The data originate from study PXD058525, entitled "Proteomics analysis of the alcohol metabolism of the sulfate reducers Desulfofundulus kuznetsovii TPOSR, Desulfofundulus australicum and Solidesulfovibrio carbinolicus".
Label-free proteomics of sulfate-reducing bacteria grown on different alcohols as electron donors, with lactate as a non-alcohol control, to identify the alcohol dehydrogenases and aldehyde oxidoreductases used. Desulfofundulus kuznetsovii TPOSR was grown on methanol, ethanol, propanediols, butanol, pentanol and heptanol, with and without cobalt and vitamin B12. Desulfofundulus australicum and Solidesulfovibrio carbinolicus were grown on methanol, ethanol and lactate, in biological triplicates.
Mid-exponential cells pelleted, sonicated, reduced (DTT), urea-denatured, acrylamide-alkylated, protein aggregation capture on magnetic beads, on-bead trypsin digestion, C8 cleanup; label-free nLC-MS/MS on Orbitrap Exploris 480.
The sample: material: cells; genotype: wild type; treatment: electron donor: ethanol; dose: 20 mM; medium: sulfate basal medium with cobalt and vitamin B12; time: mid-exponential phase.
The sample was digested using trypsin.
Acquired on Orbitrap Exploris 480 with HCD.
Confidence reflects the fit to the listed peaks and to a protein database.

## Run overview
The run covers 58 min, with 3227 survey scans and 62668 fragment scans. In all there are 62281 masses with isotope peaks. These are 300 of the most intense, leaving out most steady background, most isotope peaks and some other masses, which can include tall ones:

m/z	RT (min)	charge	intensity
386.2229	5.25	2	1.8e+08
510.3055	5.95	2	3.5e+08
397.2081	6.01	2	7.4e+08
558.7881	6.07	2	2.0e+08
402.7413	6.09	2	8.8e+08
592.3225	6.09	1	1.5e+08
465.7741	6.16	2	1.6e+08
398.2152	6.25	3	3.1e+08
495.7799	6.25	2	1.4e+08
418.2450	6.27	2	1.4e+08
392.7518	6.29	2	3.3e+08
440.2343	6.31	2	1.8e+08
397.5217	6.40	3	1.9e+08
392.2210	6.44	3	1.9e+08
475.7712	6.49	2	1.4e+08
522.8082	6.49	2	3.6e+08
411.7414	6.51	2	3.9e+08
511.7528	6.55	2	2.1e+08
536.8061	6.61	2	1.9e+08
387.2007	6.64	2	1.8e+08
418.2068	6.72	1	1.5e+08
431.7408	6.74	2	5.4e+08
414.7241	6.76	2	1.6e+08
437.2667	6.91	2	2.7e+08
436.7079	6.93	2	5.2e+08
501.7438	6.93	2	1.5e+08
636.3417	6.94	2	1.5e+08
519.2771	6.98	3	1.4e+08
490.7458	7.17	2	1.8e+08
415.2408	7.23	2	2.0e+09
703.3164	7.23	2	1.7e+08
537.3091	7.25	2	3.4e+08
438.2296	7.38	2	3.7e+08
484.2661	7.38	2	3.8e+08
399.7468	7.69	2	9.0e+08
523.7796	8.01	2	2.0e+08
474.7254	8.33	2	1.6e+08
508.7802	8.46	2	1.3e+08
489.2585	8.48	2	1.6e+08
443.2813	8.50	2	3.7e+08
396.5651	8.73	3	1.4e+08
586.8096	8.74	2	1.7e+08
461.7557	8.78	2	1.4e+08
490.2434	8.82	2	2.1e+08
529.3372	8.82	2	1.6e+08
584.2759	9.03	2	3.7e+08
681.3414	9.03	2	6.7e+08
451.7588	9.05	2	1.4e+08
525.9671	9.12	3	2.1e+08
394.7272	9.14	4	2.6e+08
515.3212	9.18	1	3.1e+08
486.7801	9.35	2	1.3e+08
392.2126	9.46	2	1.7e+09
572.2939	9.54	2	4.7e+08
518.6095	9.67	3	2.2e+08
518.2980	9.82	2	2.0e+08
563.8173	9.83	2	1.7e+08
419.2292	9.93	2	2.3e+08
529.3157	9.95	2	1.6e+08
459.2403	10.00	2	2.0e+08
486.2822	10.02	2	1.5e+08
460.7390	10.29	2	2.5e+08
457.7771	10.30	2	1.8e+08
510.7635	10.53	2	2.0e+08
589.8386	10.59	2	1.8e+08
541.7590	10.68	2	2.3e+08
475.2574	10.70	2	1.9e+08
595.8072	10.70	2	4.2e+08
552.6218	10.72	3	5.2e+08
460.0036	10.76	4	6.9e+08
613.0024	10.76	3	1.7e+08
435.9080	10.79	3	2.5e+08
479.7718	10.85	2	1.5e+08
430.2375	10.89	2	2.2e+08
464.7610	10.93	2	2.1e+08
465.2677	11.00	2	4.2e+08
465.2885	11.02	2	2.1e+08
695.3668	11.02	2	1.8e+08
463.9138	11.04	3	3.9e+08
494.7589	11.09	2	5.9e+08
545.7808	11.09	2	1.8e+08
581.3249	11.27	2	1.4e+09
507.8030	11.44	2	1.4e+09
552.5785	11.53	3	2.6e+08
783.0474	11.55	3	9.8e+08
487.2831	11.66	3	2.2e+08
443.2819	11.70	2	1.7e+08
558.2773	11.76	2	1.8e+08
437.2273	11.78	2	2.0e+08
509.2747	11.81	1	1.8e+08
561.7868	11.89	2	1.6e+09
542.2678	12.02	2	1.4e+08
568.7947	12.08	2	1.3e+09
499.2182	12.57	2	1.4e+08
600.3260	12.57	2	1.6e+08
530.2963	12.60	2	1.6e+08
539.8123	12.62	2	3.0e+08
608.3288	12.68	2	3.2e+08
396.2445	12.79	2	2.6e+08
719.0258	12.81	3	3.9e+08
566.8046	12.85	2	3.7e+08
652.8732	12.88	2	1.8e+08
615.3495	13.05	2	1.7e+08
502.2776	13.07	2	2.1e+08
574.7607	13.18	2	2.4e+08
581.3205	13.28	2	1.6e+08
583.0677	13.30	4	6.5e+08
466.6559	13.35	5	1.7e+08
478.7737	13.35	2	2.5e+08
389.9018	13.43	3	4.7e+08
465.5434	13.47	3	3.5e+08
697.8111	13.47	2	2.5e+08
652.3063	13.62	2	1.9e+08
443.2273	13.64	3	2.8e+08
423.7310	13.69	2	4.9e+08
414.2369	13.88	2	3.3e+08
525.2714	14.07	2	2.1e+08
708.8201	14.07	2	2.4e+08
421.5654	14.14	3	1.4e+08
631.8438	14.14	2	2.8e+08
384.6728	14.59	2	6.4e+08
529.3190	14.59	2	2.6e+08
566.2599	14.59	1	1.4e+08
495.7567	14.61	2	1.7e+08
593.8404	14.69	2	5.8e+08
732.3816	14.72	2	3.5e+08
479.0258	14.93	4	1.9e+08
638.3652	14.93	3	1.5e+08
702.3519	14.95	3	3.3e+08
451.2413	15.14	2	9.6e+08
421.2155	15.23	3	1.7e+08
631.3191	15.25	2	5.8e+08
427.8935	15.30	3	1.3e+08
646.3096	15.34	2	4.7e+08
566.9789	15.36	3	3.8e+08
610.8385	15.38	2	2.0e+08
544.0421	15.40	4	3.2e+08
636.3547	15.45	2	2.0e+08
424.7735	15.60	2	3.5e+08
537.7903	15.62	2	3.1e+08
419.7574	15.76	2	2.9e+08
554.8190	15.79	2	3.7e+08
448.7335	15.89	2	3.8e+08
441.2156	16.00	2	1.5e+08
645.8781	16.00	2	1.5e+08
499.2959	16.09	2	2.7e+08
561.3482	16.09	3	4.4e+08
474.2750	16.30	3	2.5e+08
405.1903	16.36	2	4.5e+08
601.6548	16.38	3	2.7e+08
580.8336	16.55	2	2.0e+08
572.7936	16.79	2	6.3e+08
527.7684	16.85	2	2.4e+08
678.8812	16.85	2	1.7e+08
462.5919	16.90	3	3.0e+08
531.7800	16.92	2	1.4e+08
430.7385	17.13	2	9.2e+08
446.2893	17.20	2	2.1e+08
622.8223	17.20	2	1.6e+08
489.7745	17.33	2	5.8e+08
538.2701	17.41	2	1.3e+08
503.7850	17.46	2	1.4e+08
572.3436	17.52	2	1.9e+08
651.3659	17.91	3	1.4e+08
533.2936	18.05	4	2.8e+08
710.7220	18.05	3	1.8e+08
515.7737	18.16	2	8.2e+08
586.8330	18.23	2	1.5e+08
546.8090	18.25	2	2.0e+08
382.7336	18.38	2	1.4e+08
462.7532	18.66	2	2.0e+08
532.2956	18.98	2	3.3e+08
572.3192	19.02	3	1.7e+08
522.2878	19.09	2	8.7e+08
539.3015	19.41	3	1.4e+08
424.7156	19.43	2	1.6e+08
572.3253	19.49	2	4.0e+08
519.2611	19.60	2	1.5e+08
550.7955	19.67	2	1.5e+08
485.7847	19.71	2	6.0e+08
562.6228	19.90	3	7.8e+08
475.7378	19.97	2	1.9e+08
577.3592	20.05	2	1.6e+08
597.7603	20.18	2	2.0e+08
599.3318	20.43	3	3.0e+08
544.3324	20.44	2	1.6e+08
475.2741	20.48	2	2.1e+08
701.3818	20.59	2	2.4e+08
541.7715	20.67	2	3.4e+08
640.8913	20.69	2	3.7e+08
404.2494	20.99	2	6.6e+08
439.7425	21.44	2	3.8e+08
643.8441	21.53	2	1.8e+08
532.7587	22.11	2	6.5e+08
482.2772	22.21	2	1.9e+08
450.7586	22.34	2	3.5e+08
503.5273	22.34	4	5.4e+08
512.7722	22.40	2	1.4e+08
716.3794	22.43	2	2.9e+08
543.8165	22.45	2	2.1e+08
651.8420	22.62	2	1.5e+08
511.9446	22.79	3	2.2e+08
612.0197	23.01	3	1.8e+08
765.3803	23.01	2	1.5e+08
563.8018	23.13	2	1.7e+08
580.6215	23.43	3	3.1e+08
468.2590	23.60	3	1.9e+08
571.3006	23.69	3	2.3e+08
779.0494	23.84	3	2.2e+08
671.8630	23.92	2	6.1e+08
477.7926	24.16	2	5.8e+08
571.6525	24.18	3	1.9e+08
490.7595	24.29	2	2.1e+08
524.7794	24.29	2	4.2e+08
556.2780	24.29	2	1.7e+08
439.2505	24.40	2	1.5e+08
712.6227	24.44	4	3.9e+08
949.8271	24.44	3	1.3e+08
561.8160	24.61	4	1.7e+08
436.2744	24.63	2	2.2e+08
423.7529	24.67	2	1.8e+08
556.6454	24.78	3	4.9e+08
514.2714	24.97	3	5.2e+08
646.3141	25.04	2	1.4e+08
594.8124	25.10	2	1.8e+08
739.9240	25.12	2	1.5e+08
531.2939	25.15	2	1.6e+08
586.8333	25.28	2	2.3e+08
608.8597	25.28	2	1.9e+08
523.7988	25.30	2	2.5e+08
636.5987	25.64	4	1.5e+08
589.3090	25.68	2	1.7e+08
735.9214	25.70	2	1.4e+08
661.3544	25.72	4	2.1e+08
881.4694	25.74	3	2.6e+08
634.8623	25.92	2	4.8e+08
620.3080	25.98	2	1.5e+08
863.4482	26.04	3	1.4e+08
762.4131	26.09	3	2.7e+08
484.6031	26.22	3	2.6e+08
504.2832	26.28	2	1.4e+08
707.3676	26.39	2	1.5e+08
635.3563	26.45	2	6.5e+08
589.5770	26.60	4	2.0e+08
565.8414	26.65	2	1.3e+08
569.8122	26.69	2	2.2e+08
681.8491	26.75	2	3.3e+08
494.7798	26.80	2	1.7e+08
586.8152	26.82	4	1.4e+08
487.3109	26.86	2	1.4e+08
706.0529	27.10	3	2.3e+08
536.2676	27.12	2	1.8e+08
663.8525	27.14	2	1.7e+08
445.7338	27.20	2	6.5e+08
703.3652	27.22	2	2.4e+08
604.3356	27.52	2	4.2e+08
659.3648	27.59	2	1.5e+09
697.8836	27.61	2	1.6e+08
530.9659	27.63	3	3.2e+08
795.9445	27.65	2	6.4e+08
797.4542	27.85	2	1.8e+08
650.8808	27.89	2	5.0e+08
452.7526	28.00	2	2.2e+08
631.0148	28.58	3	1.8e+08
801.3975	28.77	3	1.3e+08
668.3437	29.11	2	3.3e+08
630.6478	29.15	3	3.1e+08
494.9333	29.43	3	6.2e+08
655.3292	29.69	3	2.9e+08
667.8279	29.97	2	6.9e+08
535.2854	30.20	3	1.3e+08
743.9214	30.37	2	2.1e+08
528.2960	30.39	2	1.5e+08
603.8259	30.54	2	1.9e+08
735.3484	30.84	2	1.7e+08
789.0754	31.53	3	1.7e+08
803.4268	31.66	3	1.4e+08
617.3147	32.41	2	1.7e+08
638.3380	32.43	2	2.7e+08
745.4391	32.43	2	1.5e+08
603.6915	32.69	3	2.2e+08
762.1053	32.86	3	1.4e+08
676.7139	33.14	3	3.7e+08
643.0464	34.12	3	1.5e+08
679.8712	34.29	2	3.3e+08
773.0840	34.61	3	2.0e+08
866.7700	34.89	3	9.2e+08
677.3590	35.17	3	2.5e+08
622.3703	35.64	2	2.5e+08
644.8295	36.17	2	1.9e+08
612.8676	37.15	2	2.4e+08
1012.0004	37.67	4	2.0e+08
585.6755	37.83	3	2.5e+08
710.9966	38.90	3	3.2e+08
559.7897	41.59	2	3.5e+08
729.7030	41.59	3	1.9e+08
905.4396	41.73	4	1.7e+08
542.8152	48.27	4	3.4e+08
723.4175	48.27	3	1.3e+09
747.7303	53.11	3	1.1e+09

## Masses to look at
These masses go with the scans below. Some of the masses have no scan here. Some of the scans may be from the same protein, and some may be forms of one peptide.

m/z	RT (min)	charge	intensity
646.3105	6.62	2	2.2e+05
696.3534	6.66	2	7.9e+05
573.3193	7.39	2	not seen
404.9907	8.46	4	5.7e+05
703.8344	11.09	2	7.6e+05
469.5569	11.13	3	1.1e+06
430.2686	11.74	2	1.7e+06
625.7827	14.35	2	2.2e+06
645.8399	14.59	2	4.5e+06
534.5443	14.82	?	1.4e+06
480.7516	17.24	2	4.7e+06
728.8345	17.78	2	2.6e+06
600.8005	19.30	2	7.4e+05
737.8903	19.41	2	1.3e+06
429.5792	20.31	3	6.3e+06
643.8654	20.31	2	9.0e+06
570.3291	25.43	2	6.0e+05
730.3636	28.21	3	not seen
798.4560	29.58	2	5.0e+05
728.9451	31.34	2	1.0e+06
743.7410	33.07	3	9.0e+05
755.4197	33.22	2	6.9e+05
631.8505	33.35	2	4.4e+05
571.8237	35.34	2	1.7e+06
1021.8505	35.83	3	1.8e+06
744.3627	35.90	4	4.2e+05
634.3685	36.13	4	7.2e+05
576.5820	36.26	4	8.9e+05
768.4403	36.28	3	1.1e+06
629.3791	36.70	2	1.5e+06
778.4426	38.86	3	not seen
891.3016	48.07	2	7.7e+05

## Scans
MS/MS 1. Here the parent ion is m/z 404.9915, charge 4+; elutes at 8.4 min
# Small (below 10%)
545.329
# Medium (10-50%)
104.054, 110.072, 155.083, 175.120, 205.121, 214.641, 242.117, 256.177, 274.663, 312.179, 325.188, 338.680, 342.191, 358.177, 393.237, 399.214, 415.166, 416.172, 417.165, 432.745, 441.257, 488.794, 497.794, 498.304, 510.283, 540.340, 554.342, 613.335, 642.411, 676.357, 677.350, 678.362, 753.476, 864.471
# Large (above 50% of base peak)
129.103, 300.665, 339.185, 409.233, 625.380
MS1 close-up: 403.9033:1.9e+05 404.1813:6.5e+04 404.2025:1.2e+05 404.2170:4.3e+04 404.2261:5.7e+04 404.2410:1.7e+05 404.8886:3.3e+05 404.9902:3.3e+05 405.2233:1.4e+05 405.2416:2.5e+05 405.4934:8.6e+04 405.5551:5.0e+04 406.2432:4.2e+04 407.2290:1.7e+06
Labelled peaks: no assignments
What it could be: unknown

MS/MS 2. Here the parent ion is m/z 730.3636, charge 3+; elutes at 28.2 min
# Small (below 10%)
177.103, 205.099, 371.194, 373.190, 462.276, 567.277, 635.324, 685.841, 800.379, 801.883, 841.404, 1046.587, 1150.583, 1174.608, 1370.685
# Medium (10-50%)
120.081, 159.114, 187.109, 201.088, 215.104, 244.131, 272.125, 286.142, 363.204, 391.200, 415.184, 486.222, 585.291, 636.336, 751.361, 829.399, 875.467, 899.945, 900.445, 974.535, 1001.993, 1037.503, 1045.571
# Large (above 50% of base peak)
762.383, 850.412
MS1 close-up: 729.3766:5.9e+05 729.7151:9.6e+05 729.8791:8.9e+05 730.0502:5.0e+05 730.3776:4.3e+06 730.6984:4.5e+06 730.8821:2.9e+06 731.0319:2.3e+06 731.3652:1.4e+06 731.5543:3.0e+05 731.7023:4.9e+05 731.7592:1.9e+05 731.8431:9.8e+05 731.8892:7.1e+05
Labelled peaks: 635.324: y5, 829.399: y7, 900.445: y8, 1037.503: y9, 1150.583: y10, 1370.685: y12, 685.841: y12^2, 751.361: y13^2, 801.883: y14^2, 850.412: y15^2, 899.945: y16^2, 1001.993: y18^2, 187.109: b2, 244.131: b3, 391.200: b4, 841.404: y15-H2O^2, 373.190: b4-H2O, 159.114: a2, 363.204: a4, 177.103: int(GF-CO), 205.099: int(GF), 120.081: imm F
What it could be:
1. SVGFVPTMGYLHAGHESLMR (prob. 99%)
Protein: Pantothenate synthetase (panC, A0A4P6HHX6, Solidesulfovibrio carbinolicus)
Further peaks fit a co-eluting peptide: DVAEAVIPGQDAFK (2+, m/z 730.38): 215.104: b2, 286.142: b3, 415.184: b4, 486.222: b5, 585.291: b6, 762.383: y7, 875.467: y8, 974.535: y9, 1045.571: y10

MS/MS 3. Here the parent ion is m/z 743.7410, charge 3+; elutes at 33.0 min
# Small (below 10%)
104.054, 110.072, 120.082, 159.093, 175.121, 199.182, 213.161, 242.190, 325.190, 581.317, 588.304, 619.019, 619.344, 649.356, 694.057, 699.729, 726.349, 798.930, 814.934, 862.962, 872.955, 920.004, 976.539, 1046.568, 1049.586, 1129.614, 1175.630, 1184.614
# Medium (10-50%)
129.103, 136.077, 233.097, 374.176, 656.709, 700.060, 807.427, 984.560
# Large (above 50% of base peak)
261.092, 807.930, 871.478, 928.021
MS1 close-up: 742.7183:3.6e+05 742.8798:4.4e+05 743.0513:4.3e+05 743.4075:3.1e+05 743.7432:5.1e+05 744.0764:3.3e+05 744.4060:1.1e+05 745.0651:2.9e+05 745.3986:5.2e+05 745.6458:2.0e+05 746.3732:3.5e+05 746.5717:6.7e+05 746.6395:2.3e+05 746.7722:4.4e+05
Labelled peaks: 175.121: y1, 807.427: y14^2, 871.478: y15^2, 928.021: y16^2, 619.019: y16^3, 984.560: y17^2, 656.709: y17^3, 699.729: y18^3, 261.092: b2, 374.176: b3, 862.962: y15-NH3^2, 233.097: a2, 213.161: int(VI), 242.190: int(IK), 104.054: imm M, 110.072: imm H, 700.060: y18^3 iso1, 807.930: y14^2 iso1
What it could be:
1. MEIIKVISHSAGELM(ox)ERLR selected as M+1 (prob. 70%)
2. MEIIKEPSALRELAGQWTR selected as M+1 (prob. 15%)
More than one sequence is compatible with the scan.

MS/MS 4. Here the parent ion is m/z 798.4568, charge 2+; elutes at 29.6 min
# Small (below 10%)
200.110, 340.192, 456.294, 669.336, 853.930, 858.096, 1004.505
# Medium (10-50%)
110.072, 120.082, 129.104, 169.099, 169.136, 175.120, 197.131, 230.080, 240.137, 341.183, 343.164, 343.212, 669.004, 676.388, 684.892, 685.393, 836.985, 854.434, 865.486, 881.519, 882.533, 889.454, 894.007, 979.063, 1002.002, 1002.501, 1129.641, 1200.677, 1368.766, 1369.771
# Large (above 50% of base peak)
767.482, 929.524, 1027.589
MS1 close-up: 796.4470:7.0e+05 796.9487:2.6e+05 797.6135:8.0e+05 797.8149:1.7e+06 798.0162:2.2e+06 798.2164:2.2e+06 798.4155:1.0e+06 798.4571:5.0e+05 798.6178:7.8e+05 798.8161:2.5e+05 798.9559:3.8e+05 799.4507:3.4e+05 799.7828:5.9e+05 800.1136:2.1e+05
Labelled peaks: 175.120: y1, 343.212: y3, 456.294: y4, 767.482: y7, 881.519: y8, 1129.641: y10, 1200.677: y11, 1368.766: y13, 684.892: y13^2, 240.137: int(PAA), 341.183: int(PAAT), 120.082: imm F, 685.393: y13^2 iso1, 1369.771: y13 iso1
What it could be:
1. AGVPAATFNPTLIPAR (prob. 99%)
Protein: Cardiolipin synthase (cls, A0A4P6HK15, Solidesulfovibrio carbinolicus)

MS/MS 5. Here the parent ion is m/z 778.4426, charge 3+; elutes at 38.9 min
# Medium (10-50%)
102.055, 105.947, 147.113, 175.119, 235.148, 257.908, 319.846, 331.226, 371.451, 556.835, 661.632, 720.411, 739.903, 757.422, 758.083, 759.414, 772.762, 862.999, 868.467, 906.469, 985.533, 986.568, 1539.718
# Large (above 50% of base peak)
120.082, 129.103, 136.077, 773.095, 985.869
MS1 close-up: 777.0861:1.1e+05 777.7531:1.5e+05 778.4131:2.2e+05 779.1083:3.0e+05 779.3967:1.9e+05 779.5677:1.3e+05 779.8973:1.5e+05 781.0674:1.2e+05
Labelled peaks: no assignments
What it could be: no peptide assigned

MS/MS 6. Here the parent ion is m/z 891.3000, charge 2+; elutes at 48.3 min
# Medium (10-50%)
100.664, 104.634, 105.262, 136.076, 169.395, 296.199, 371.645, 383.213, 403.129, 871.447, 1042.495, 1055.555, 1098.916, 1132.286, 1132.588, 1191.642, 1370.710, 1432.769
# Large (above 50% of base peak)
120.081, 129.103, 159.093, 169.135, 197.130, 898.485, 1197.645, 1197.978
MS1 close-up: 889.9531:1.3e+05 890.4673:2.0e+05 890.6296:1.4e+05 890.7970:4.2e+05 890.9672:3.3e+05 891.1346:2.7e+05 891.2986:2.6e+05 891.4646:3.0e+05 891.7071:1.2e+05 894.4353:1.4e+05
Labelled peaks: no assignments
What it could be: not identified

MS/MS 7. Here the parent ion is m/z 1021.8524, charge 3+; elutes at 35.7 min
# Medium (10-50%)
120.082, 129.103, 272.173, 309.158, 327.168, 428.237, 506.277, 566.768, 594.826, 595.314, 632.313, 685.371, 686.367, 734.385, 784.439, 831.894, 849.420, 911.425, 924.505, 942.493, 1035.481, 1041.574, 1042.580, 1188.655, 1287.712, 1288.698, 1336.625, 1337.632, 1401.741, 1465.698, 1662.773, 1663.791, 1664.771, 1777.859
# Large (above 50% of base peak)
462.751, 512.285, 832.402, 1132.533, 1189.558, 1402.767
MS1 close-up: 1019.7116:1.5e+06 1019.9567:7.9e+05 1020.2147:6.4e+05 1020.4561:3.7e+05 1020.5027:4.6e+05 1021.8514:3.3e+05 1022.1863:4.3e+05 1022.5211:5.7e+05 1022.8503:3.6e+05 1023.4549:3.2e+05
Labelled peaks: 272.173: y2, 506.277: y4, 734.385: y6, 849.420: y7, 1035.481: y9, 1132.533: y10, 566.768: y10^2, 1189.558: y11, 1336.625: y12, 1662.773: y15, 831.894: y15^2, 685.371: b6, 784.439: b7, 428.237: b8^2, 942.493: b9, 1041.574: b10, 1188.655: b11, 594.826: b11^2, 1287.712: b12, 1401.741: b13, 832.402: y7-NH3, 924.505: b9-H2O, 462.751: b9-H2O^2, 512.285: b10-H2O^2, 309.158: int(PTQ-H2O), 327.168: int(PTQ), 120.082: imm F, 1042.580: b10 iso1, 1337.632: y12 iso1, 1663.791: y15 iso1
What it could be:
1. QRAETVVASVFVNPTQFGPGEDLDAYPR (prob. 99%)
Protein: Pantothenate synthetase (panC, A0A4P6HHX6, Solidesulfovibrio carbinolicus)

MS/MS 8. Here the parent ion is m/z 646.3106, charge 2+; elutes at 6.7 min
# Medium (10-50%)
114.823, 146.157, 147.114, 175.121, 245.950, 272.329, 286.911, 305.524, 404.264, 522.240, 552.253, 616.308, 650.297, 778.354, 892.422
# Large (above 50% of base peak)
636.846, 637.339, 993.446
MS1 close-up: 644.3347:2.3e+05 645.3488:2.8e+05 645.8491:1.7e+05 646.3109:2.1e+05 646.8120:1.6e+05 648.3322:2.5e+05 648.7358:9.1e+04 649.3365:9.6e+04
Labelled peaks: 175.121: y1, 522.240: y4, 650.297: y5, 778.354: y6, 993.446: y8, 552.253: y9-H2O^2
What it could be:
1. VAQTNQQSMER (prob. 99%)
Protein: Uncharacterized protein (C3Y92_08505, A0A4P6HJI8, Solidesulfovibrio carbinolicus)

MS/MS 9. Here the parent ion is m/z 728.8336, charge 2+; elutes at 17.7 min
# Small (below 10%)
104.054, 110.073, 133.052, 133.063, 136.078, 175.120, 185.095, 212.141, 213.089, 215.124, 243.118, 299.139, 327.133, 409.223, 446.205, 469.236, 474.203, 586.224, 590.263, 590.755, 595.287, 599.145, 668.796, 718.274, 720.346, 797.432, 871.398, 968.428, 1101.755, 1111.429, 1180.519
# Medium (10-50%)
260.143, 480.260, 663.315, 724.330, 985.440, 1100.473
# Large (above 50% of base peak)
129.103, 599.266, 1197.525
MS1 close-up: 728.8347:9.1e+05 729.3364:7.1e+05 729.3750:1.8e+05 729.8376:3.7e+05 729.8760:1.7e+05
Labelled peaks: 175.120: y1, 409.223: y3, 480.260: y4, 595.287: y5, 724.330: y6, 871.398: y7, 985.440: y8, 1100.473: y9, 1197.525: y10, 599.266: y10^2, 663.315: y11^2, 260.143: b2, 968.428: y8-NH3, 590.263: y10-H2O^2, 590.755: y10-NH3^2, 243.118: b2-NH3, 185.095: int(PD-CO), 213.089: int(PD), 327.133: int(PDN), 474.203: int(PDNF), 718.274: int(PDNFED), 104.054: imm M, 136.078: imm Y
What it could be:
1. MKPDNFEDAYAR (prob. 99%)
Protein: XRE family transcriptional regulator (C3Y92_11355, A0A4P6HMD7, Solidesulfovibrio carbinolicus)

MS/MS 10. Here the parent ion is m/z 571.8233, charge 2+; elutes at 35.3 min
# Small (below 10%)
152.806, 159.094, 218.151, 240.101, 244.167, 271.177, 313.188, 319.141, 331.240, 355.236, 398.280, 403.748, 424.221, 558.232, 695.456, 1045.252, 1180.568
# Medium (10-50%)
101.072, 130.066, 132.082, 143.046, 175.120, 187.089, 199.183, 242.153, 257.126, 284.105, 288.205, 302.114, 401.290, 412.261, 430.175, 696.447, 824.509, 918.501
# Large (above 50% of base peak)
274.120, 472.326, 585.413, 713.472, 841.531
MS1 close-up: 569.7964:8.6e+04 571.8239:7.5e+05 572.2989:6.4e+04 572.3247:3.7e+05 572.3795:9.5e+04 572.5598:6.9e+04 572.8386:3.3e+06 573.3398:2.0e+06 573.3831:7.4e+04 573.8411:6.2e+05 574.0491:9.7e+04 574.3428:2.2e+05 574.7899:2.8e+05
Labelled peaks: 175.120: y1, 288.205: y2, 401.290: y3, 472.326: y4, 585.413: y5, 713.472: y6, 841.531: y7, 302.114: b2, 430.175: b3, 558.232: b4, 271.177: y2-NH3, 696.447: y6-NH3, 824.509: y7-NH3, 284.105: b2-H2O, 274.120: a2, 242.153: int(QL), 257.126: int(QQ), 313.188: int(QLA), 101.072: imm Q, 159.094: imm W
What it could be:
1. DWQQLAILR (prob. 99%)
Protein: Pantothenate synthetase (panC, A0A4P6HHX6, Solidesulfovibrio carbinolicus)

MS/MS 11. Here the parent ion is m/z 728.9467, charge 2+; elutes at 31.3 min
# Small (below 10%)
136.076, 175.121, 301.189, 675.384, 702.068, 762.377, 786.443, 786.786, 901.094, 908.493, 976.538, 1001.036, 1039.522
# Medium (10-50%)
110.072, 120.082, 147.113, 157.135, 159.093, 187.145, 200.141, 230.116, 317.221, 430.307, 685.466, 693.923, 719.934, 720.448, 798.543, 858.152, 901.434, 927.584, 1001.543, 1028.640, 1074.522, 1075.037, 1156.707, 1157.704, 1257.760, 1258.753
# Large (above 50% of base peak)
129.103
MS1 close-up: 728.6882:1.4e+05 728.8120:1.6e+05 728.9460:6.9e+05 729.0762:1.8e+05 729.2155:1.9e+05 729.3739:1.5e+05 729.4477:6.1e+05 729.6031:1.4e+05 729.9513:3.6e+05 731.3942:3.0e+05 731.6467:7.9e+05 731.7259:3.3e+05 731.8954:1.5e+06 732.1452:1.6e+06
Labelled peaks: 147.113: y1, 317.221: y3, 430.307: y4, 685.466: y7, 798.543: y8, 927.584: y9, 1028.640: y10, 1156.707: y11, 1257.760: y12, 200.141: b2, 301.189: b3, 129.103: y1-H2O, 719.934: prec-H2O^2, 1157.704: y11 iso1, 1258.753: y12 iso1
What it could be:
1. AKTQTEIAAILGIK (prob. 99%)
Protein: XRE family transcriptional regulator (C3Y92_11355, A0A4P6HMD7, Solidesulfovibrio carbinolicus)

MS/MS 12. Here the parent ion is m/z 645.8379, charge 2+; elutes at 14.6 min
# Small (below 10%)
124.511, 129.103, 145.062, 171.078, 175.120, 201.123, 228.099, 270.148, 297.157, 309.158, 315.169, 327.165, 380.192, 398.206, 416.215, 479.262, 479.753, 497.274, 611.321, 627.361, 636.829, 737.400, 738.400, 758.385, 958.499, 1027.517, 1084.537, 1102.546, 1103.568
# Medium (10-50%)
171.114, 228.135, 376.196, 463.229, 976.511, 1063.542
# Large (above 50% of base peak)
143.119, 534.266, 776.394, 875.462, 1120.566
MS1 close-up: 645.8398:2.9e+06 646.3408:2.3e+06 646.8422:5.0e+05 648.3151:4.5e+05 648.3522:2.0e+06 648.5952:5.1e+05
Labelled peaks: 175.120: y1, 376.196: y4, 463.229: y5, 534.266: y6, 776.394: y8, 875.462: y9, 976.511: y10, 1063.542: y11, 1120.566: y12, 171.114: b2, 228.135: b3, 315.169: b4, 416.215: b5, 758.385: y8-H2O, 380.192: y8-NH3^2, 958.499: y10-H2O, 479.753: y10-H2O^2, 1102.546: y12-H2O, 297.157: b4-H2O, 398.206: b5-H2O, 497.274: b6-H2O, 143.119: a2, 636.829: prec-H2O^2, 145.062: int(GS), 201.123: int(TV)
What it could be:
1. AVGSTVELASGSGR (prob. 99%)
Protein: Chromosome partitioning protein ParA (C3Y92_02320, A0A4P6HM31, Solidesulfovibrio carbinolicus)

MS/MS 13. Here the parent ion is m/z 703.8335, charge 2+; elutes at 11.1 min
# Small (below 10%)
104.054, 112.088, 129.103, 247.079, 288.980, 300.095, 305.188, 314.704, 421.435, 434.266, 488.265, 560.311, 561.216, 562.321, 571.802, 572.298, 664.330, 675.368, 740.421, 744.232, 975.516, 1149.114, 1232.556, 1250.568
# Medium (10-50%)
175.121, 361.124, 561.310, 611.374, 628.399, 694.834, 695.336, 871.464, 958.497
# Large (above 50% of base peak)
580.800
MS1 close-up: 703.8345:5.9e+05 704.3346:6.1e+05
Labelled peaks: 175.121: y1, 628.399: y5, 975.516: y8, 488.265: y8^2, 580.800: y10^2, 247.079: b2, 361.124: b3, 1232.556: b11, 611.374: y5-NH3, 740.421: y6-NH3, 871.464: y7-NH3, 958.497: y8-NH3, 571.802: y10-H2O^2, 572.298: y10-NH3^2, 694.834: prec-H2O^2, 695.336: prec-NH3^2, 104.054: imm M, 112.088: imm R-NH3
What it could be:
1. MDNASMEPTVRR (prob. 90%)
Protein: XRE family transcriptional regulator (C3Y92_11355, A0A4P6HMD7, Solidesulfovibrio carbinolicus)

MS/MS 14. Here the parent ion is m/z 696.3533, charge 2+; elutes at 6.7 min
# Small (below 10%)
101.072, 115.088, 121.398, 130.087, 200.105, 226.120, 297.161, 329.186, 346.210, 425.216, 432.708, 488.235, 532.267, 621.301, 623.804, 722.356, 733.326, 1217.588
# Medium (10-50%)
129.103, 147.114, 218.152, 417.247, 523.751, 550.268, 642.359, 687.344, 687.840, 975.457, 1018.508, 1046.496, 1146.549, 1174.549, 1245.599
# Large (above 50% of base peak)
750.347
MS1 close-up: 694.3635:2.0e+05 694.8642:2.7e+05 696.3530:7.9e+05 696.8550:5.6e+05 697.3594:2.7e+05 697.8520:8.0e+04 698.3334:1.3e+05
Labelled peaks: 147.114: y1, 218.152: y2, 346.210: y3, 1046.496: b9, 523.751: b9^2, 1174.549: b10, 1245.599: b11, 129.103: y1-H2O, 130.087: y1-NH3, 1018.508: y9-NH3, 1146.549: y10-NH3, 329.186: a3, 687.344: prec-H2O^2, 687.840: prec-NH3^2, 200.105: int(QA), 226.120: int(PQ), 101.072: imm Q
What it could be:
1. VEQYDRGTPQAK (prob. 30%)
Protein: RNA helicase (SAMN02745219_03562, A0A1M6MZB8, Desulfofundulus thermosubterraneus), if the peptide is right

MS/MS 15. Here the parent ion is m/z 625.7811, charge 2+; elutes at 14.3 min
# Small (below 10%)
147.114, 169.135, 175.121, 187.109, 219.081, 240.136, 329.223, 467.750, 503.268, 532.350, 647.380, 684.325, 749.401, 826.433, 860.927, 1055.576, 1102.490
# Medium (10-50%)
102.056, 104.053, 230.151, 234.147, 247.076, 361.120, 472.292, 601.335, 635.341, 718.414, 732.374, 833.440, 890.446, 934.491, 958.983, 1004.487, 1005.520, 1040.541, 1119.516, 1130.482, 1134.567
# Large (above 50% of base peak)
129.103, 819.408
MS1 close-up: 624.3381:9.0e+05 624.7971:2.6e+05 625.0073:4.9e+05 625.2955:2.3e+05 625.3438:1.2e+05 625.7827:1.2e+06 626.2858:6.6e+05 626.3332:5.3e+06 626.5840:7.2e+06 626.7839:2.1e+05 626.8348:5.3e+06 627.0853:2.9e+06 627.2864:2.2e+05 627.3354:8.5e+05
Relative to scan 13, the neutral mass is about 156.10 Da lighter. The peaks in common include scan 13's b2, b3 and y1. Moved by the same mass: that scan's y5 to 472.292 (y4 here), y8 to 819.408 (y7 here).
Labelled peaks: 175.121: y1, 472.292: y4, 601.335: y5, 732.374: y6, 819.408: y7, 890.446: y8, 1004.487: y9, 1119.516: y10, 247.076: b2, 361.120: b3, 1102.490: y10-NH3, 219.081: a2, 102.056: imm E, 104.053: imm M
What it could be:
1. MDNASMEPTVR (prob. 99%)
Protein: XRE family transcriptional regulator (C3Y92_11355, A0A4P6HMD7, Solidesulfovibrio carbinolicus)
Further peaks fit a co-eluting peptide: TKVEKPVSGEVDVEATDADKAVSK (4+, m/z 626.33): 147.114: y1, 230.151: b2, 234.147: y2, 329.223: b3, 532.350: y5, 647.380: y6, 718.414: y7, 833.440: y8, 934.491: y9, 1055.576: b10, 1134.567: y11

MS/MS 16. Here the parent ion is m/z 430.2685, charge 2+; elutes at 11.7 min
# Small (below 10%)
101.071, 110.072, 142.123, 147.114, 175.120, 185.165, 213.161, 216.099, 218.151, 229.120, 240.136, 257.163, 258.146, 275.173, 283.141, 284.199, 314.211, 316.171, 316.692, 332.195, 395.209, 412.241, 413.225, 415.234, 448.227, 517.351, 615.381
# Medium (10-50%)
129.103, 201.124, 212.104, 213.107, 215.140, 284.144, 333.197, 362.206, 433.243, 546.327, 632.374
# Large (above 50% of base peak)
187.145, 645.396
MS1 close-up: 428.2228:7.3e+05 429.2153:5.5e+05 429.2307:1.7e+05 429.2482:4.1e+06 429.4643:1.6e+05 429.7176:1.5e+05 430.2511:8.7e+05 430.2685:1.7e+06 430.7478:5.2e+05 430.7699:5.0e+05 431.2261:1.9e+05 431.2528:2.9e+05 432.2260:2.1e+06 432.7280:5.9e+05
Labelled peaks: 147.114: y1, 275.173: y2, 362.206: y3, 433.243: y4, 546.327: y5, 645.396: y6, 215.140: b2, 314.211: b3, 129.103: y1-H2O, 257.163: y2-H2O, 258.146: y2-NH3, 415.234: y4-H2O, 187.145: a2, 185.165: int(IV-CO), 213.161: int(IV), 216.099: int(SQ), 284.199: int(VLA), 101.071: imm Q
What it could be:
1. TIVLASQK (prob. 99%)
Protein: Chromosome partitioning protein ParA (C3Y92_02320, A0A4P6HM31, Solidesulfovibrio carbinolicus)

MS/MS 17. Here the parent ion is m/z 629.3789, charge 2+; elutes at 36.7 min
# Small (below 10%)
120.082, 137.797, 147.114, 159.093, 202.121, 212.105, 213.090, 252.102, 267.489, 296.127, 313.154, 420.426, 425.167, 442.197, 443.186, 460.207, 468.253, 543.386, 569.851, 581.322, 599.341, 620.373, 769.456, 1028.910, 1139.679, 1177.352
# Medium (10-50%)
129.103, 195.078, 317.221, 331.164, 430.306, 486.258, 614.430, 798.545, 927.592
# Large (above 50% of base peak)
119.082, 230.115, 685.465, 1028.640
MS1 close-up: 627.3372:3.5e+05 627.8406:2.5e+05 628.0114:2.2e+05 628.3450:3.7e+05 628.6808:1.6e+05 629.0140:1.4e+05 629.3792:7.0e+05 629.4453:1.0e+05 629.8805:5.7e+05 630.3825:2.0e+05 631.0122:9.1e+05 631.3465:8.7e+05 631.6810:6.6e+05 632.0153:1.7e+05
Compared with scan 11, the neutral mass is about 199.14 Da lighter. Recurring here: that scan's y1, y3, y4, y7, y8, y9 and y10.
Labelled peaks: 147.114: y1, 317.221: y3, 430.306: y4, 543.386: y5, 614.430: y6, 685.465: y7, 798.545: y8, 927.592: y9, 1028.640: y10, 230.115: b2, 331.164: b3, 460.207: b4, 129.103: y1-H2O, 1139.679: y11-NH3, 569.851: y11-H2O^2, 212.105: b2-H2O, 213.090: b2-NH3, 313.154: b3-H2O, 442.197: b4-H2O, 202.121: a2, 620.373: prec-H2O^2
What it could be:
1. TQTEIAAILGIK (prob. 99%)
Protein: XRE family transcriptional regulator (C3Y92_11355, A0A4P6HMD7, Solidesulfovibrio carbinolicus)

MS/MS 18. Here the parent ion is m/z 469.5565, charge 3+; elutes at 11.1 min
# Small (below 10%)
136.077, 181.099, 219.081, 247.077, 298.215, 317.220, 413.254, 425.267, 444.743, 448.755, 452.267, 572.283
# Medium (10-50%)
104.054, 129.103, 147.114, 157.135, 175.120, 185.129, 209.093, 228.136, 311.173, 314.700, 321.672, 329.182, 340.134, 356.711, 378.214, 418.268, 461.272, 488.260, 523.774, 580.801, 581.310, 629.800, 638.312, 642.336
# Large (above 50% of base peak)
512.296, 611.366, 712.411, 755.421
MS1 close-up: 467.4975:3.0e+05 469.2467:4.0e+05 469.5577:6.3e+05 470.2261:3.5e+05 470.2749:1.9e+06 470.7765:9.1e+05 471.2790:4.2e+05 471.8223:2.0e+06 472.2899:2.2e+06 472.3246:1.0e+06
Same neutral mass as scan 13, at another charge and at about the same time. Shared peaks include that scan's b2, y1, y8^2 and y10^2.
Labelled peaks: 175.120: y1, 314.700: y5^2, 444.743: y7^2, 488.260: y8^2, 523.774: y9^2, 580.801: y10^2, 638.312: y11^2, 247.077: b2, 611.366: y5-NH3, 572.283: y10-NH3^2, 629.800: y11-NH3^2, 219.081: a2, 104.054: imm M
What it could be:
1. MDNASMEPTVRR (prob. 99%)
Protein: XRE family transcriptional regulator (C3Y92_11355, A0A4P6HMD7, Solidesulfovibrio carbinolicus)

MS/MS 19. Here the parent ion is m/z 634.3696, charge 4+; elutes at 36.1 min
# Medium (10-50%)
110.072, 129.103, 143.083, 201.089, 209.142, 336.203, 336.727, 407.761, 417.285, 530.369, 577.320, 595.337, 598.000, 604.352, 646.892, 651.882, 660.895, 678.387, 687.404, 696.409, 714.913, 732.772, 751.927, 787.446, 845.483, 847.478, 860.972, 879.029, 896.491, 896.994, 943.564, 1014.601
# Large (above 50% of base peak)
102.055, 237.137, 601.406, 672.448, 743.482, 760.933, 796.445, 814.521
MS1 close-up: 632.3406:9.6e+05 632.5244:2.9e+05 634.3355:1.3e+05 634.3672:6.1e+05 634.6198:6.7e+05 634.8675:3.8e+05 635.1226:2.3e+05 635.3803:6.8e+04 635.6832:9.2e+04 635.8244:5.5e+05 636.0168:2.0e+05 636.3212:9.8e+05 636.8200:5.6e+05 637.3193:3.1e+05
Labelled peaks: 417.285: y4, 209.142: y4^2, 530.369: y5, 601.406: y6, 672.448: y7, 336.727: y7^2, 743.482: y8, 814.521: y9, 407.761: y9^2, 943.564: y10, 1014.601: y11, 714.913: y15^2, 237.137: b2, 336.203: b3, 678.387: b6, 604.352: b11^2, 660.895: b12^2, 696.409: b13^2, 760.933: b14^2, 796.445: b15^2, 860.972: b16^2, 896.491: b17^2, 598.000: b17^3, 129.103: y1-H2O, 595.337: b11-H2O^2, 651.882: b12-H2O^2, 687.404: b13-H2O^2, 751.927: b14-H2O^2, 787.446: b15-H2O^2, 845.483: prec^3, 143.083: int(AA), 201.089: int(AE), 102.055: imm E, 110.072: imm H, 896.994: b17^2 iso1
What it could be:
1. HVVVDKPAFLTLAEAEAAAALAAKK (prob. 99%)
Protein: Oxidoreductase (C3Y92_16660, A0A4P6HPT0, Solidesulfovibrio carbinolicus)

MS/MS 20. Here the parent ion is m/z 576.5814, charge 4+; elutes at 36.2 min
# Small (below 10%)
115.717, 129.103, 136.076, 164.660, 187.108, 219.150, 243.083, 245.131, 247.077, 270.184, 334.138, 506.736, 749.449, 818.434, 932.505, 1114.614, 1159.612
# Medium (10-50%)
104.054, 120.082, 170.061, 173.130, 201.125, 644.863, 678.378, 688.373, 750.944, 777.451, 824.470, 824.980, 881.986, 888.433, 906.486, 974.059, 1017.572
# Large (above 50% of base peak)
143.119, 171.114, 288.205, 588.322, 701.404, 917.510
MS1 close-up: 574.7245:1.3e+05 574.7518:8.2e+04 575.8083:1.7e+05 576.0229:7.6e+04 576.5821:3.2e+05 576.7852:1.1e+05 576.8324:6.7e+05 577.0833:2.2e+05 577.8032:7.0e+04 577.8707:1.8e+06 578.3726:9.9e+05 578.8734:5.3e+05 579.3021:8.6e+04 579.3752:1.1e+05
Labelled peaks: 288.205: y2, 588.322: y10^2, 644.863: y11^2, 701.404: y12^2, 750.944: y13^2, 824.470: y14^2, 881.986: y15^2, 917.510: y16^2, 974.059: y17^2, 1017.572: y18^2, 171.114: b2, 270.184: b3, 824.980: b16-H2O^2, 143.119: a2, 173.130: int(SL-CO), 187.108: int(VS), 201.125: int(SL), 120.082: imm F
What it could be:
1. AVVSLADFVLIPTRPSPHDLR (prob. 99%)
Protein: Chromosome partitioning protein ParA (C3Y92_02320, A0A4P6HM31, Solidesulfovibrio carbinolicus)

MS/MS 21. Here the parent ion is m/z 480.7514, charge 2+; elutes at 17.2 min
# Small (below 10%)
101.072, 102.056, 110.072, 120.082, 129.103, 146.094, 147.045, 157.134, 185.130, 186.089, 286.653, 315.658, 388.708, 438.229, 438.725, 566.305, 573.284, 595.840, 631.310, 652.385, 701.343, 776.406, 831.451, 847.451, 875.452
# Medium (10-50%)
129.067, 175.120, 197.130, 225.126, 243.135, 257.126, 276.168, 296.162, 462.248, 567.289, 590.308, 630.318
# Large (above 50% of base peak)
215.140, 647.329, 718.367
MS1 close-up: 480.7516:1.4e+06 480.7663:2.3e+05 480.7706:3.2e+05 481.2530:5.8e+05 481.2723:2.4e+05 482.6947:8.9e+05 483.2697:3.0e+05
Labelled peaks: 175.120: y1, 276.168: y2, 462.248: y3, 590.308: y4, 647.329: y5, 718.367: y6, 831.451: y7, 243.135: b2, 573.284: y4-NH3, 286.653: y4-H2O^2, 315.658: y5-NH3^2, 701.343: y6-NH3, 225.126: b2-H2O, 296.162: b3-H2O, 102.056: a1, 215.140: a2, 129.067: int(AG), 157.134: int(LA-CO), 185.130: int(LA), 186.089: int(GQ), 257.126: int(AGQ), 101.072: imm Q
What it could be:
1. ELAGQWTR (prob. 99%)
Protein: Pantothenate synthetase (panC, A0A4P6HHX6, Solidesulfovibrio carbinolicus)

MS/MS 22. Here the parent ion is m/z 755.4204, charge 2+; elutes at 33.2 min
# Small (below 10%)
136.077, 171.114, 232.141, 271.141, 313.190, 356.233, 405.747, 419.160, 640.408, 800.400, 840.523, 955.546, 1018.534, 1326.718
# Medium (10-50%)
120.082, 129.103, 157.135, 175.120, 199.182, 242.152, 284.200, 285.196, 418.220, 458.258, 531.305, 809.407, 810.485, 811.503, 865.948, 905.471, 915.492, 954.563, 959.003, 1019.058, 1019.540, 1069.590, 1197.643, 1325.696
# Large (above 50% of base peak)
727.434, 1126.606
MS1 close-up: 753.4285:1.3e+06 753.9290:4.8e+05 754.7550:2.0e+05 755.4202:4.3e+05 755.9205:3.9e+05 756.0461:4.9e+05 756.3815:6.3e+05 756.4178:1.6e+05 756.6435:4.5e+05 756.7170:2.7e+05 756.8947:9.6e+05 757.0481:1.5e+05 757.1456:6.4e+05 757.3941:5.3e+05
Labelled peaks: 175.120: y1, 232.141: y2, 418.220: y3, 531.305: y4, 727.434: y6, 840.523: y7, 954.563: y8, 1069.590: y9, 1126.606: y10, 1197.643: y11, 1325.696: y13, 242.152: b3, 313.190: b4, 157.135: a2, 285.196: a4, 171.114: int(LG)
What it could be:
1. ALGAAGDNIPVIWGR (prob. 99%)
Protein: Glycoside hydrolase (C3Y92_20385, A0A4V0YRF6, Solidesulfovibrio carbinolicus)

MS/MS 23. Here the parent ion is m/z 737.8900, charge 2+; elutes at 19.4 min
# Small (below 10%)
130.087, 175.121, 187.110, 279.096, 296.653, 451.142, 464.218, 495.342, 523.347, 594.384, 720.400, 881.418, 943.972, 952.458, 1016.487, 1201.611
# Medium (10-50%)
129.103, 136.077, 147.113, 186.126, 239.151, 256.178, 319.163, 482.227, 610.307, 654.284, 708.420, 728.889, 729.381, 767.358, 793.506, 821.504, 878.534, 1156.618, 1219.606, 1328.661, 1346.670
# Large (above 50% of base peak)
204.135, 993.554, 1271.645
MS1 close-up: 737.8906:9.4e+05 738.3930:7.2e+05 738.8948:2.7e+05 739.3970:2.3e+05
Labelled peaks: 147.113: y1, 204.135: y2, 319.163: y3, 482.227: y4, 767.358: y7, 1219.606: y12, 610.307: y12^2, 256.178: b2, 708.420: b7, 821.504: b8, 878.534: b9, 993.554: b10, 1156.618: b11, 1271.645: b12, 1328.661: b13, 129.103: y1-H2O, 130.087: y1-NH3, 186.126: y2-H2O, 187.110: y2-NH3, 464.218: y4-H2O, 239.151: b2-NH3, 793.506: a8, 728.889: prec-H2O^2, 729.381: prec-NH3^2, 136.077: imm Y
What it could be:
1. VRPGIANIGDYDGK (prob. 99%)
Protein: NAD(P)/FAD-dependent oxidoreductase (C3Y92_08110, A0A4P6HKX8, Solidesulfovibrio carbinolicus)

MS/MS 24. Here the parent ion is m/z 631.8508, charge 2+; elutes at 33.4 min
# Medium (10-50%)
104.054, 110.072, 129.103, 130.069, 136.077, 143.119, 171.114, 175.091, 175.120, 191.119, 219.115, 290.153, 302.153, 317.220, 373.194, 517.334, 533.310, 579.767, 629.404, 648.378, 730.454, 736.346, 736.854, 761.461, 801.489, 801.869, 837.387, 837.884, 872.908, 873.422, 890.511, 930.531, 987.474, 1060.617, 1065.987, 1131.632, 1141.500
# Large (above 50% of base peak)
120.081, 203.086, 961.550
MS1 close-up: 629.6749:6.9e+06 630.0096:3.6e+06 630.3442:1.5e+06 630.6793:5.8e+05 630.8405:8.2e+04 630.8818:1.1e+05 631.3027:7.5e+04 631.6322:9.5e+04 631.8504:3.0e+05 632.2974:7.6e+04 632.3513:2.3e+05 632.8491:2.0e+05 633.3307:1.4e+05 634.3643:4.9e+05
Labelled peaks: 317.220: y3, 517.334: y5, 648.378: y6, 761.461: y7, 890.511: y8, 961.550: y9, 1060.617: y10, 1131.632: y11, 203.086: b2, 302.153: b3, 373.194: b4, 129.103: y1-H2O, 175.091: a2, 143.119: int(AV-CO), 171.114: int(AV), 104.054: imm M
What it could be:
1. MAVAEIMTVGLK (prob. 99%)
Protein: Magnesium transporter MgtE (C3Y92_01850, A0A4P6HG09, Solidesulfovibrio carbinolicus)

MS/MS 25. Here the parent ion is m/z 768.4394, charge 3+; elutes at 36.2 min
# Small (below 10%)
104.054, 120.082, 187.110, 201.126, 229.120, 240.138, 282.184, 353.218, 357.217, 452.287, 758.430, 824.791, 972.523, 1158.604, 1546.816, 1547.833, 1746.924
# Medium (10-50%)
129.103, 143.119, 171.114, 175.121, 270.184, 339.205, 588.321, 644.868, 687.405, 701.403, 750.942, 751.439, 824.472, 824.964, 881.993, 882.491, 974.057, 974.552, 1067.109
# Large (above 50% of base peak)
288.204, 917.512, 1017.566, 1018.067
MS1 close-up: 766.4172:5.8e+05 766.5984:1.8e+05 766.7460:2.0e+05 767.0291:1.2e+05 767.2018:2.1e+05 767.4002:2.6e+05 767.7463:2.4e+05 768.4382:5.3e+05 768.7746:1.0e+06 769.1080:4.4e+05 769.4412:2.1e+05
Same neutral mass as scan 20, in a different charge state and at about the same time. The peaks in common include scan 20's y11^2, y12^2, y13^2, y14^2, y15^2, y16^2, y17^2 and y18^2.
Labelled peaks: 175.121: y1, 288.204: y2, 588.321: y10^2, 644.868: y11^2, 701.403: y12^2, 750.942: y13^2, 824.472: y14^2, 881.993: y15^2, 917.512: y16^2, 974.057: y17^2, 1017.566: y18^2, 1067.109: y19^2, 171.114: b2, 270.184: b3, 357.217: b4, 1158.604: y10-NH3, 339.205: b4-H2O, 452.287: b5-H2O, 824.964: b16-H2O^2, 143.119: a2, 187.110: int(VS), 201.126: int(SL), 229.120: int(DL), 120.082: imm F, 751.439: y13^2 iso1, 882.491: y15^2 iso1, 974.552: y17^2 iso1, 1018.067: y18^2 iso1
What it could be:
1. AVVSLADFVLIPTRPSPHDLR (prob. 99%)
Protein: Chromosome partitioning protein ParA (C3Y92_02320, A0A4P6HM31, Solidesulfovibrio carbinolicus)

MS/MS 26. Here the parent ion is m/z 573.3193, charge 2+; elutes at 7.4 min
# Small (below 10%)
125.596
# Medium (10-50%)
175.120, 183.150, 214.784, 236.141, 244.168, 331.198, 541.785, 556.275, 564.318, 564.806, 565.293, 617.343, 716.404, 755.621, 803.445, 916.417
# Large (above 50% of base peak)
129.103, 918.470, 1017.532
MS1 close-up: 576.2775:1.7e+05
Labelled peaks: no assignments
What it could be: not identified

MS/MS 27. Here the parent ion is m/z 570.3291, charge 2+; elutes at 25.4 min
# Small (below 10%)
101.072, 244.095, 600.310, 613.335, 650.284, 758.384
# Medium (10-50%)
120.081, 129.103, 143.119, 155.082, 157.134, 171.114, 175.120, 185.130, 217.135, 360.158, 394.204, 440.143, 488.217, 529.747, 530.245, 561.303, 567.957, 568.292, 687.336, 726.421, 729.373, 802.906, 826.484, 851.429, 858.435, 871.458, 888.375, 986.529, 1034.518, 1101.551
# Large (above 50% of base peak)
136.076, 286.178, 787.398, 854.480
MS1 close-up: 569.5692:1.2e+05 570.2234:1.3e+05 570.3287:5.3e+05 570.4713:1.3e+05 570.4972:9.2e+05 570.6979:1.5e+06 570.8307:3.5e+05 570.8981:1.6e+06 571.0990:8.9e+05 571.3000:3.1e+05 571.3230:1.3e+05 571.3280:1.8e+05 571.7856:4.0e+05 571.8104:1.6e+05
Labelled peaks: no assignments
What it could be: unknown

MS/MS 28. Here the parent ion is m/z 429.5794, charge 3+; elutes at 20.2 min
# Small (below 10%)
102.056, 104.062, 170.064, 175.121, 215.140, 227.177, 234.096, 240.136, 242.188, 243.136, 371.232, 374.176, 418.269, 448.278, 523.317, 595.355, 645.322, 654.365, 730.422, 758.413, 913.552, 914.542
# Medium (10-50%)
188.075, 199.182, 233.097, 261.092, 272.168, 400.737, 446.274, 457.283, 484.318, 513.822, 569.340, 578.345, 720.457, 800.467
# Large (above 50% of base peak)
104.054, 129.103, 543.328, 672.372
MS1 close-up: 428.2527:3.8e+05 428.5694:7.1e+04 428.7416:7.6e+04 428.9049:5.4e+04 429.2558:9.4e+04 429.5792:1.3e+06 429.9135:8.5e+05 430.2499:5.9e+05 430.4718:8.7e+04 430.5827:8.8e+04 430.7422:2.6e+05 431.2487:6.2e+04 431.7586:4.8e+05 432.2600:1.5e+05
Labelled peaks: 175.121: y1, 446.274: y4, 543.328: y5, 272.168: y5^2, 672.372: y6, 800.467: y7, 400.737: y7^2, 913.552: y8, 457.283: y8^2, 513.822: y9^2, 578.345: y10^2, 261.092: b2, 374.176: b3, 654.365: y6-H2O, 448.278: y8-H2O^2, 569.340: y10-H2O^2, 233.097: a2, 199.182: int(II-CO), 215.140: int(EI-CO), 227.177: int(II), 242.188: int(IK), 243.136: int(EI), 371.232: int(IKE), 484.318: int(EIIK), 102.056: imm E, 104.054: imm M
What it could be:
1. MEIIKEPSALR (prob. 99%)
Protein: Pantothenate synthetase (panC, A0A4P6HHX6, Solidesulfovibrio carbinolicus)

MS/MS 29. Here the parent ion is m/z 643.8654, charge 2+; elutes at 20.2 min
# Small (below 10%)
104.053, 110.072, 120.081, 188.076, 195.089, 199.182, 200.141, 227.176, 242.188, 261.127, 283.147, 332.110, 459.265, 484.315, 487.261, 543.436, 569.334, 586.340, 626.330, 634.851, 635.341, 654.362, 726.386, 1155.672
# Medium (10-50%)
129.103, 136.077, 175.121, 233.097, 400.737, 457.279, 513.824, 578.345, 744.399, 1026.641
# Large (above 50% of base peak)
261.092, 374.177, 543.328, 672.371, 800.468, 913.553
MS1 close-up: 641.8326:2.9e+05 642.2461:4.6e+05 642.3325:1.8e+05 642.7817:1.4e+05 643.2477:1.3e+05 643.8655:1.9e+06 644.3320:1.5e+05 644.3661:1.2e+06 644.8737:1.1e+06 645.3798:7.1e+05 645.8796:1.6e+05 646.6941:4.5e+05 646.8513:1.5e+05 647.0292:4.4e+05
Same neutral mass as scan 28, in a different charge state and at about the same time. Recurring here: that scan's y5, y6, y7, y7^2, y8, y8^2, y9^2 and y10^2.
Labelled peaks: 175.121: y1, 543.328: y5, 672.371: y6, 800.468: y7, 400.737: y7^2, 913.553: y8, 457.279: y8^2, 1026.641: y9, 513.824: y9^2, 1155.672: y10, 578.345: y10^2, 261.092: b2, 374.177: b3, 487.261: b4, 744.399: b6, 654.362: y6-H2O, 569.334: y10-H2O^2, 726.386: b6-H2O, 233.097: a2, 459.265: a4, 199.182: int(II-CO), 227.176: int(II), 242.188: int(IK), 484.315: int(EIIK), 104.053: imm M
What it could be:
1. MEIIKEPSALR (prob. 99%)
Protein: Pantothenate synthetase (panC, A0A4P6HHX6, Solidesulfovibrio carbinolicus)

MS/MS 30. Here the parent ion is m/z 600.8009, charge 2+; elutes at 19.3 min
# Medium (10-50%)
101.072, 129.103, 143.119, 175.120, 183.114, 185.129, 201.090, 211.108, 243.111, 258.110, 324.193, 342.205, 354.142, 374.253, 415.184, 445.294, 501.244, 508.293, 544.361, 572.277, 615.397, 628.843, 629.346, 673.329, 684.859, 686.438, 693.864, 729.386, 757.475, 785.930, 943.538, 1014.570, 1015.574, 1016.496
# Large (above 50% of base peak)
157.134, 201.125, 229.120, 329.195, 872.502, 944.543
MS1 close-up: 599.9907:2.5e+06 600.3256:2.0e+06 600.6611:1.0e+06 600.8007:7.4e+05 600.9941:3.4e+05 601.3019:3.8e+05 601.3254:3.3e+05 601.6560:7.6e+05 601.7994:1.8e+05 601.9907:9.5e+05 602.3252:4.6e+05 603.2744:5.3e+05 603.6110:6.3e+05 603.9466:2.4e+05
Labelled peaks: 175.120: y1, 329.195: y3, 501.244: y5, 572.277: y6, 673.329: y7, 185.129: b2, 415.184: b4, 157.134: a2
What it could be:
1. ALDDLTAGDPGR (prob. 99%)
Protein: Glycoside hydrolase (C3Y92_20385, A0A4V0YRF6, Solidesulfovibrio carbinolicus)

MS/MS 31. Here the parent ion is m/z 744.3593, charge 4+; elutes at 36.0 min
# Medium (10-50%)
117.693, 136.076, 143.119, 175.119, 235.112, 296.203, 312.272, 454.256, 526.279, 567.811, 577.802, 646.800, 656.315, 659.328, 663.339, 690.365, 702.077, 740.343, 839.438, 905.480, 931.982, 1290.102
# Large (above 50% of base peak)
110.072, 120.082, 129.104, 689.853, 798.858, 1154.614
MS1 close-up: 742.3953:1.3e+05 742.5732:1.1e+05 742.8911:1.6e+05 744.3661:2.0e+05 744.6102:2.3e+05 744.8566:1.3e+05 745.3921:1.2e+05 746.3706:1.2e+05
Labelled peaks: 175.119: y1, 526.279: y4, 663.339: y5, 689.853: y12^2, 798.858: b15^2, 143.119: a2, 110.072: imm H, 120.082: imm F
What it could be:
1. GLAVHEAAFADHDFDPAFGTLEHGFFR (prob. 60%)
Protein: Glycoside hydrolase (C3Y92_20385, A0A4V0YRF6, Solidesulfovibrio carbinolicus), if the peptide is right

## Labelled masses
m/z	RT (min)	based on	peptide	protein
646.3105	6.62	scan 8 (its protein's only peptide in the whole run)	VAQTNQQSMER	Uncharacterized protein (A0A4P6HJI8) (rests on one peptide)
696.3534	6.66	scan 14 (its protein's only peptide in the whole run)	VEQYDRGTPQAK (only a guess)	RNA helicase (A0A1M6MZB8), if the peptide is right (rests on one peptide)
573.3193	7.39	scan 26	unassigned	-
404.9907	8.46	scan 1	unassigned	-
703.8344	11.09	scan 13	MDNASMEPTVRR	XRE family transcriptional regulator (A0A4P6HMD7)
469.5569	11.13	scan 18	MDNASMEPTVRR	XRE family transcriptional regulator (A0A4P6HMD7)
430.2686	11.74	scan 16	TIVLASQK	Chromosome partitioning protein ParA (A0A4P6HM31)
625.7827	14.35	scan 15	MDNASMEPTVR	XRE family transcriptional regulator (A0A4P6HMD7)
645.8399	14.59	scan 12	AVGSTVELASGSGR	Chromosome partitioning protein ParA (A0A4P6HM31)
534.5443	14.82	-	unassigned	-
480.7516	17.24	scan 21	ELAGQWTR	panC
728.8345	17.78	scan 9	MKPDNFEDAYAR	XRE family transcriptional regulator (A0A4P6HMD7)
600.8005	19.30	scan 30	ALDDLTAGDPGR	Glycoside hydrolase (A0A4V0YRF6)
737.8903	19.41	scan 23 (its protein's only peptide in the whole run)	VRPGIANIGDYDGK	NAD(P)/FAD-dependent oxidoreductase (A0A4P6HKX8) (rests on one peptide)
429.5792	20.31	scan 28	MEIIKEPSALR	panC
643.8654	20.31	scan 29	MEIIKEPSALR	panC
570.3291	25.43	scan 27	unassigned	-
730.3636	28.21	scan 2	SVGFVPTMGYLHAGHESLMR	panC
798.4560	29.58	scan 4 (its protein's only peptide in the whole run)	AGVPAATFNPTLIPAR	cls (rests on one peptide)
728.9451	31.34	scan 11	AKTQTEIAAILGIK	XRE family transcriptional regulator (A0A4P6HMD7)
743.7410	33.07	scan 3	MEIIKVISHSAGELM(ox)ERLR selected as M+1 (uncertain)	-
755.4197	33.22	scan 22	ALGAAGDNIPVIWGR	Glycoside hydrolase (A0A4V0YRF6)
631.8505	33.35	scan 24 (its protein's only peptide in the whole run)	MAVAEIMTVGLK	Magnesium transporter MgtE (A0A4P6HG09) (rests on one peptide)
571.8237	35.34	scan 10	DWQQLAILR	panC
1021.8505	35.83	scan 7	QRAETVVASVFVNPTQFGPGEDLDAYPR	panC
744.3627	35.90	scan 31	GLAVHEAAFADHDFDPAFGTLEHGFFR (uncertain)	Glycoside hydrolase (A0A4V0YRF6), if the peptide is right
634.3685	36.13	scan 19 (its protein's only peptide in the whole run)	HVVVDKPAFLTLAEAEAAAALAAKK	Oxidoreductase (A0A4P6HPT0) (rests on one peptide)
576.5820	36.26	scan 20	AVVSLADFVLIPTRPSPHDLR	Chromosome partitioning protein ParA (A0A4P6HM31)
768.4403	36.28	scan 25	AVVSLADFVLIPTRPSPHDLR	Chromosome partitioning protein ParA (A0A4P6HM31)
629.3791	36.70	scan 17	TQTEIAAILGIK	XRE family transcriptional regulator (A0A4P6HMD7)
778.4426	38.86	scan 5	unassigned	-
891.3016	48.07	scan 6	unassigned	-

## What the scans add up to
- Scans 2, 7, 10, 21, 28 and 29: 5 peptides of Pantothenate synthetase (panC, A0A4P6HHX6, Solidesulfovibrio carbinolicus). These scans cover residues 1-19, 23-42, 46-73 and 150-158 of its 285 residues.
- Scans 9, 11, 13, 15, 17 and 18: 5 peptides of XRE family transcriptional regulator (C3Y92_11355, A0A4P6HMD7, Solidesulfovibrio carbinolicus). These scans cover residues 1-12, 19-32 and 136-147 of its 223 residues.
- Scans 12, 16, 20 and 25: 3 peptides of Chromosome partitioning protein ParA (C3Y92_02320, A0A4P6HM31, Solidesulfovibrio carbinolicus). These scans cover residues 3-10 and 96-130 of its 211 residues.
- Scans 22 and 30: 2 peptides of Glycoside hydrolase (C3Y92_20385, A0A4V0YRF6, Solidesulfovibrio carbinolicus). These scans cover residues 166-180 and 264-275 of its 656 residues. Scan 31 may belong here too.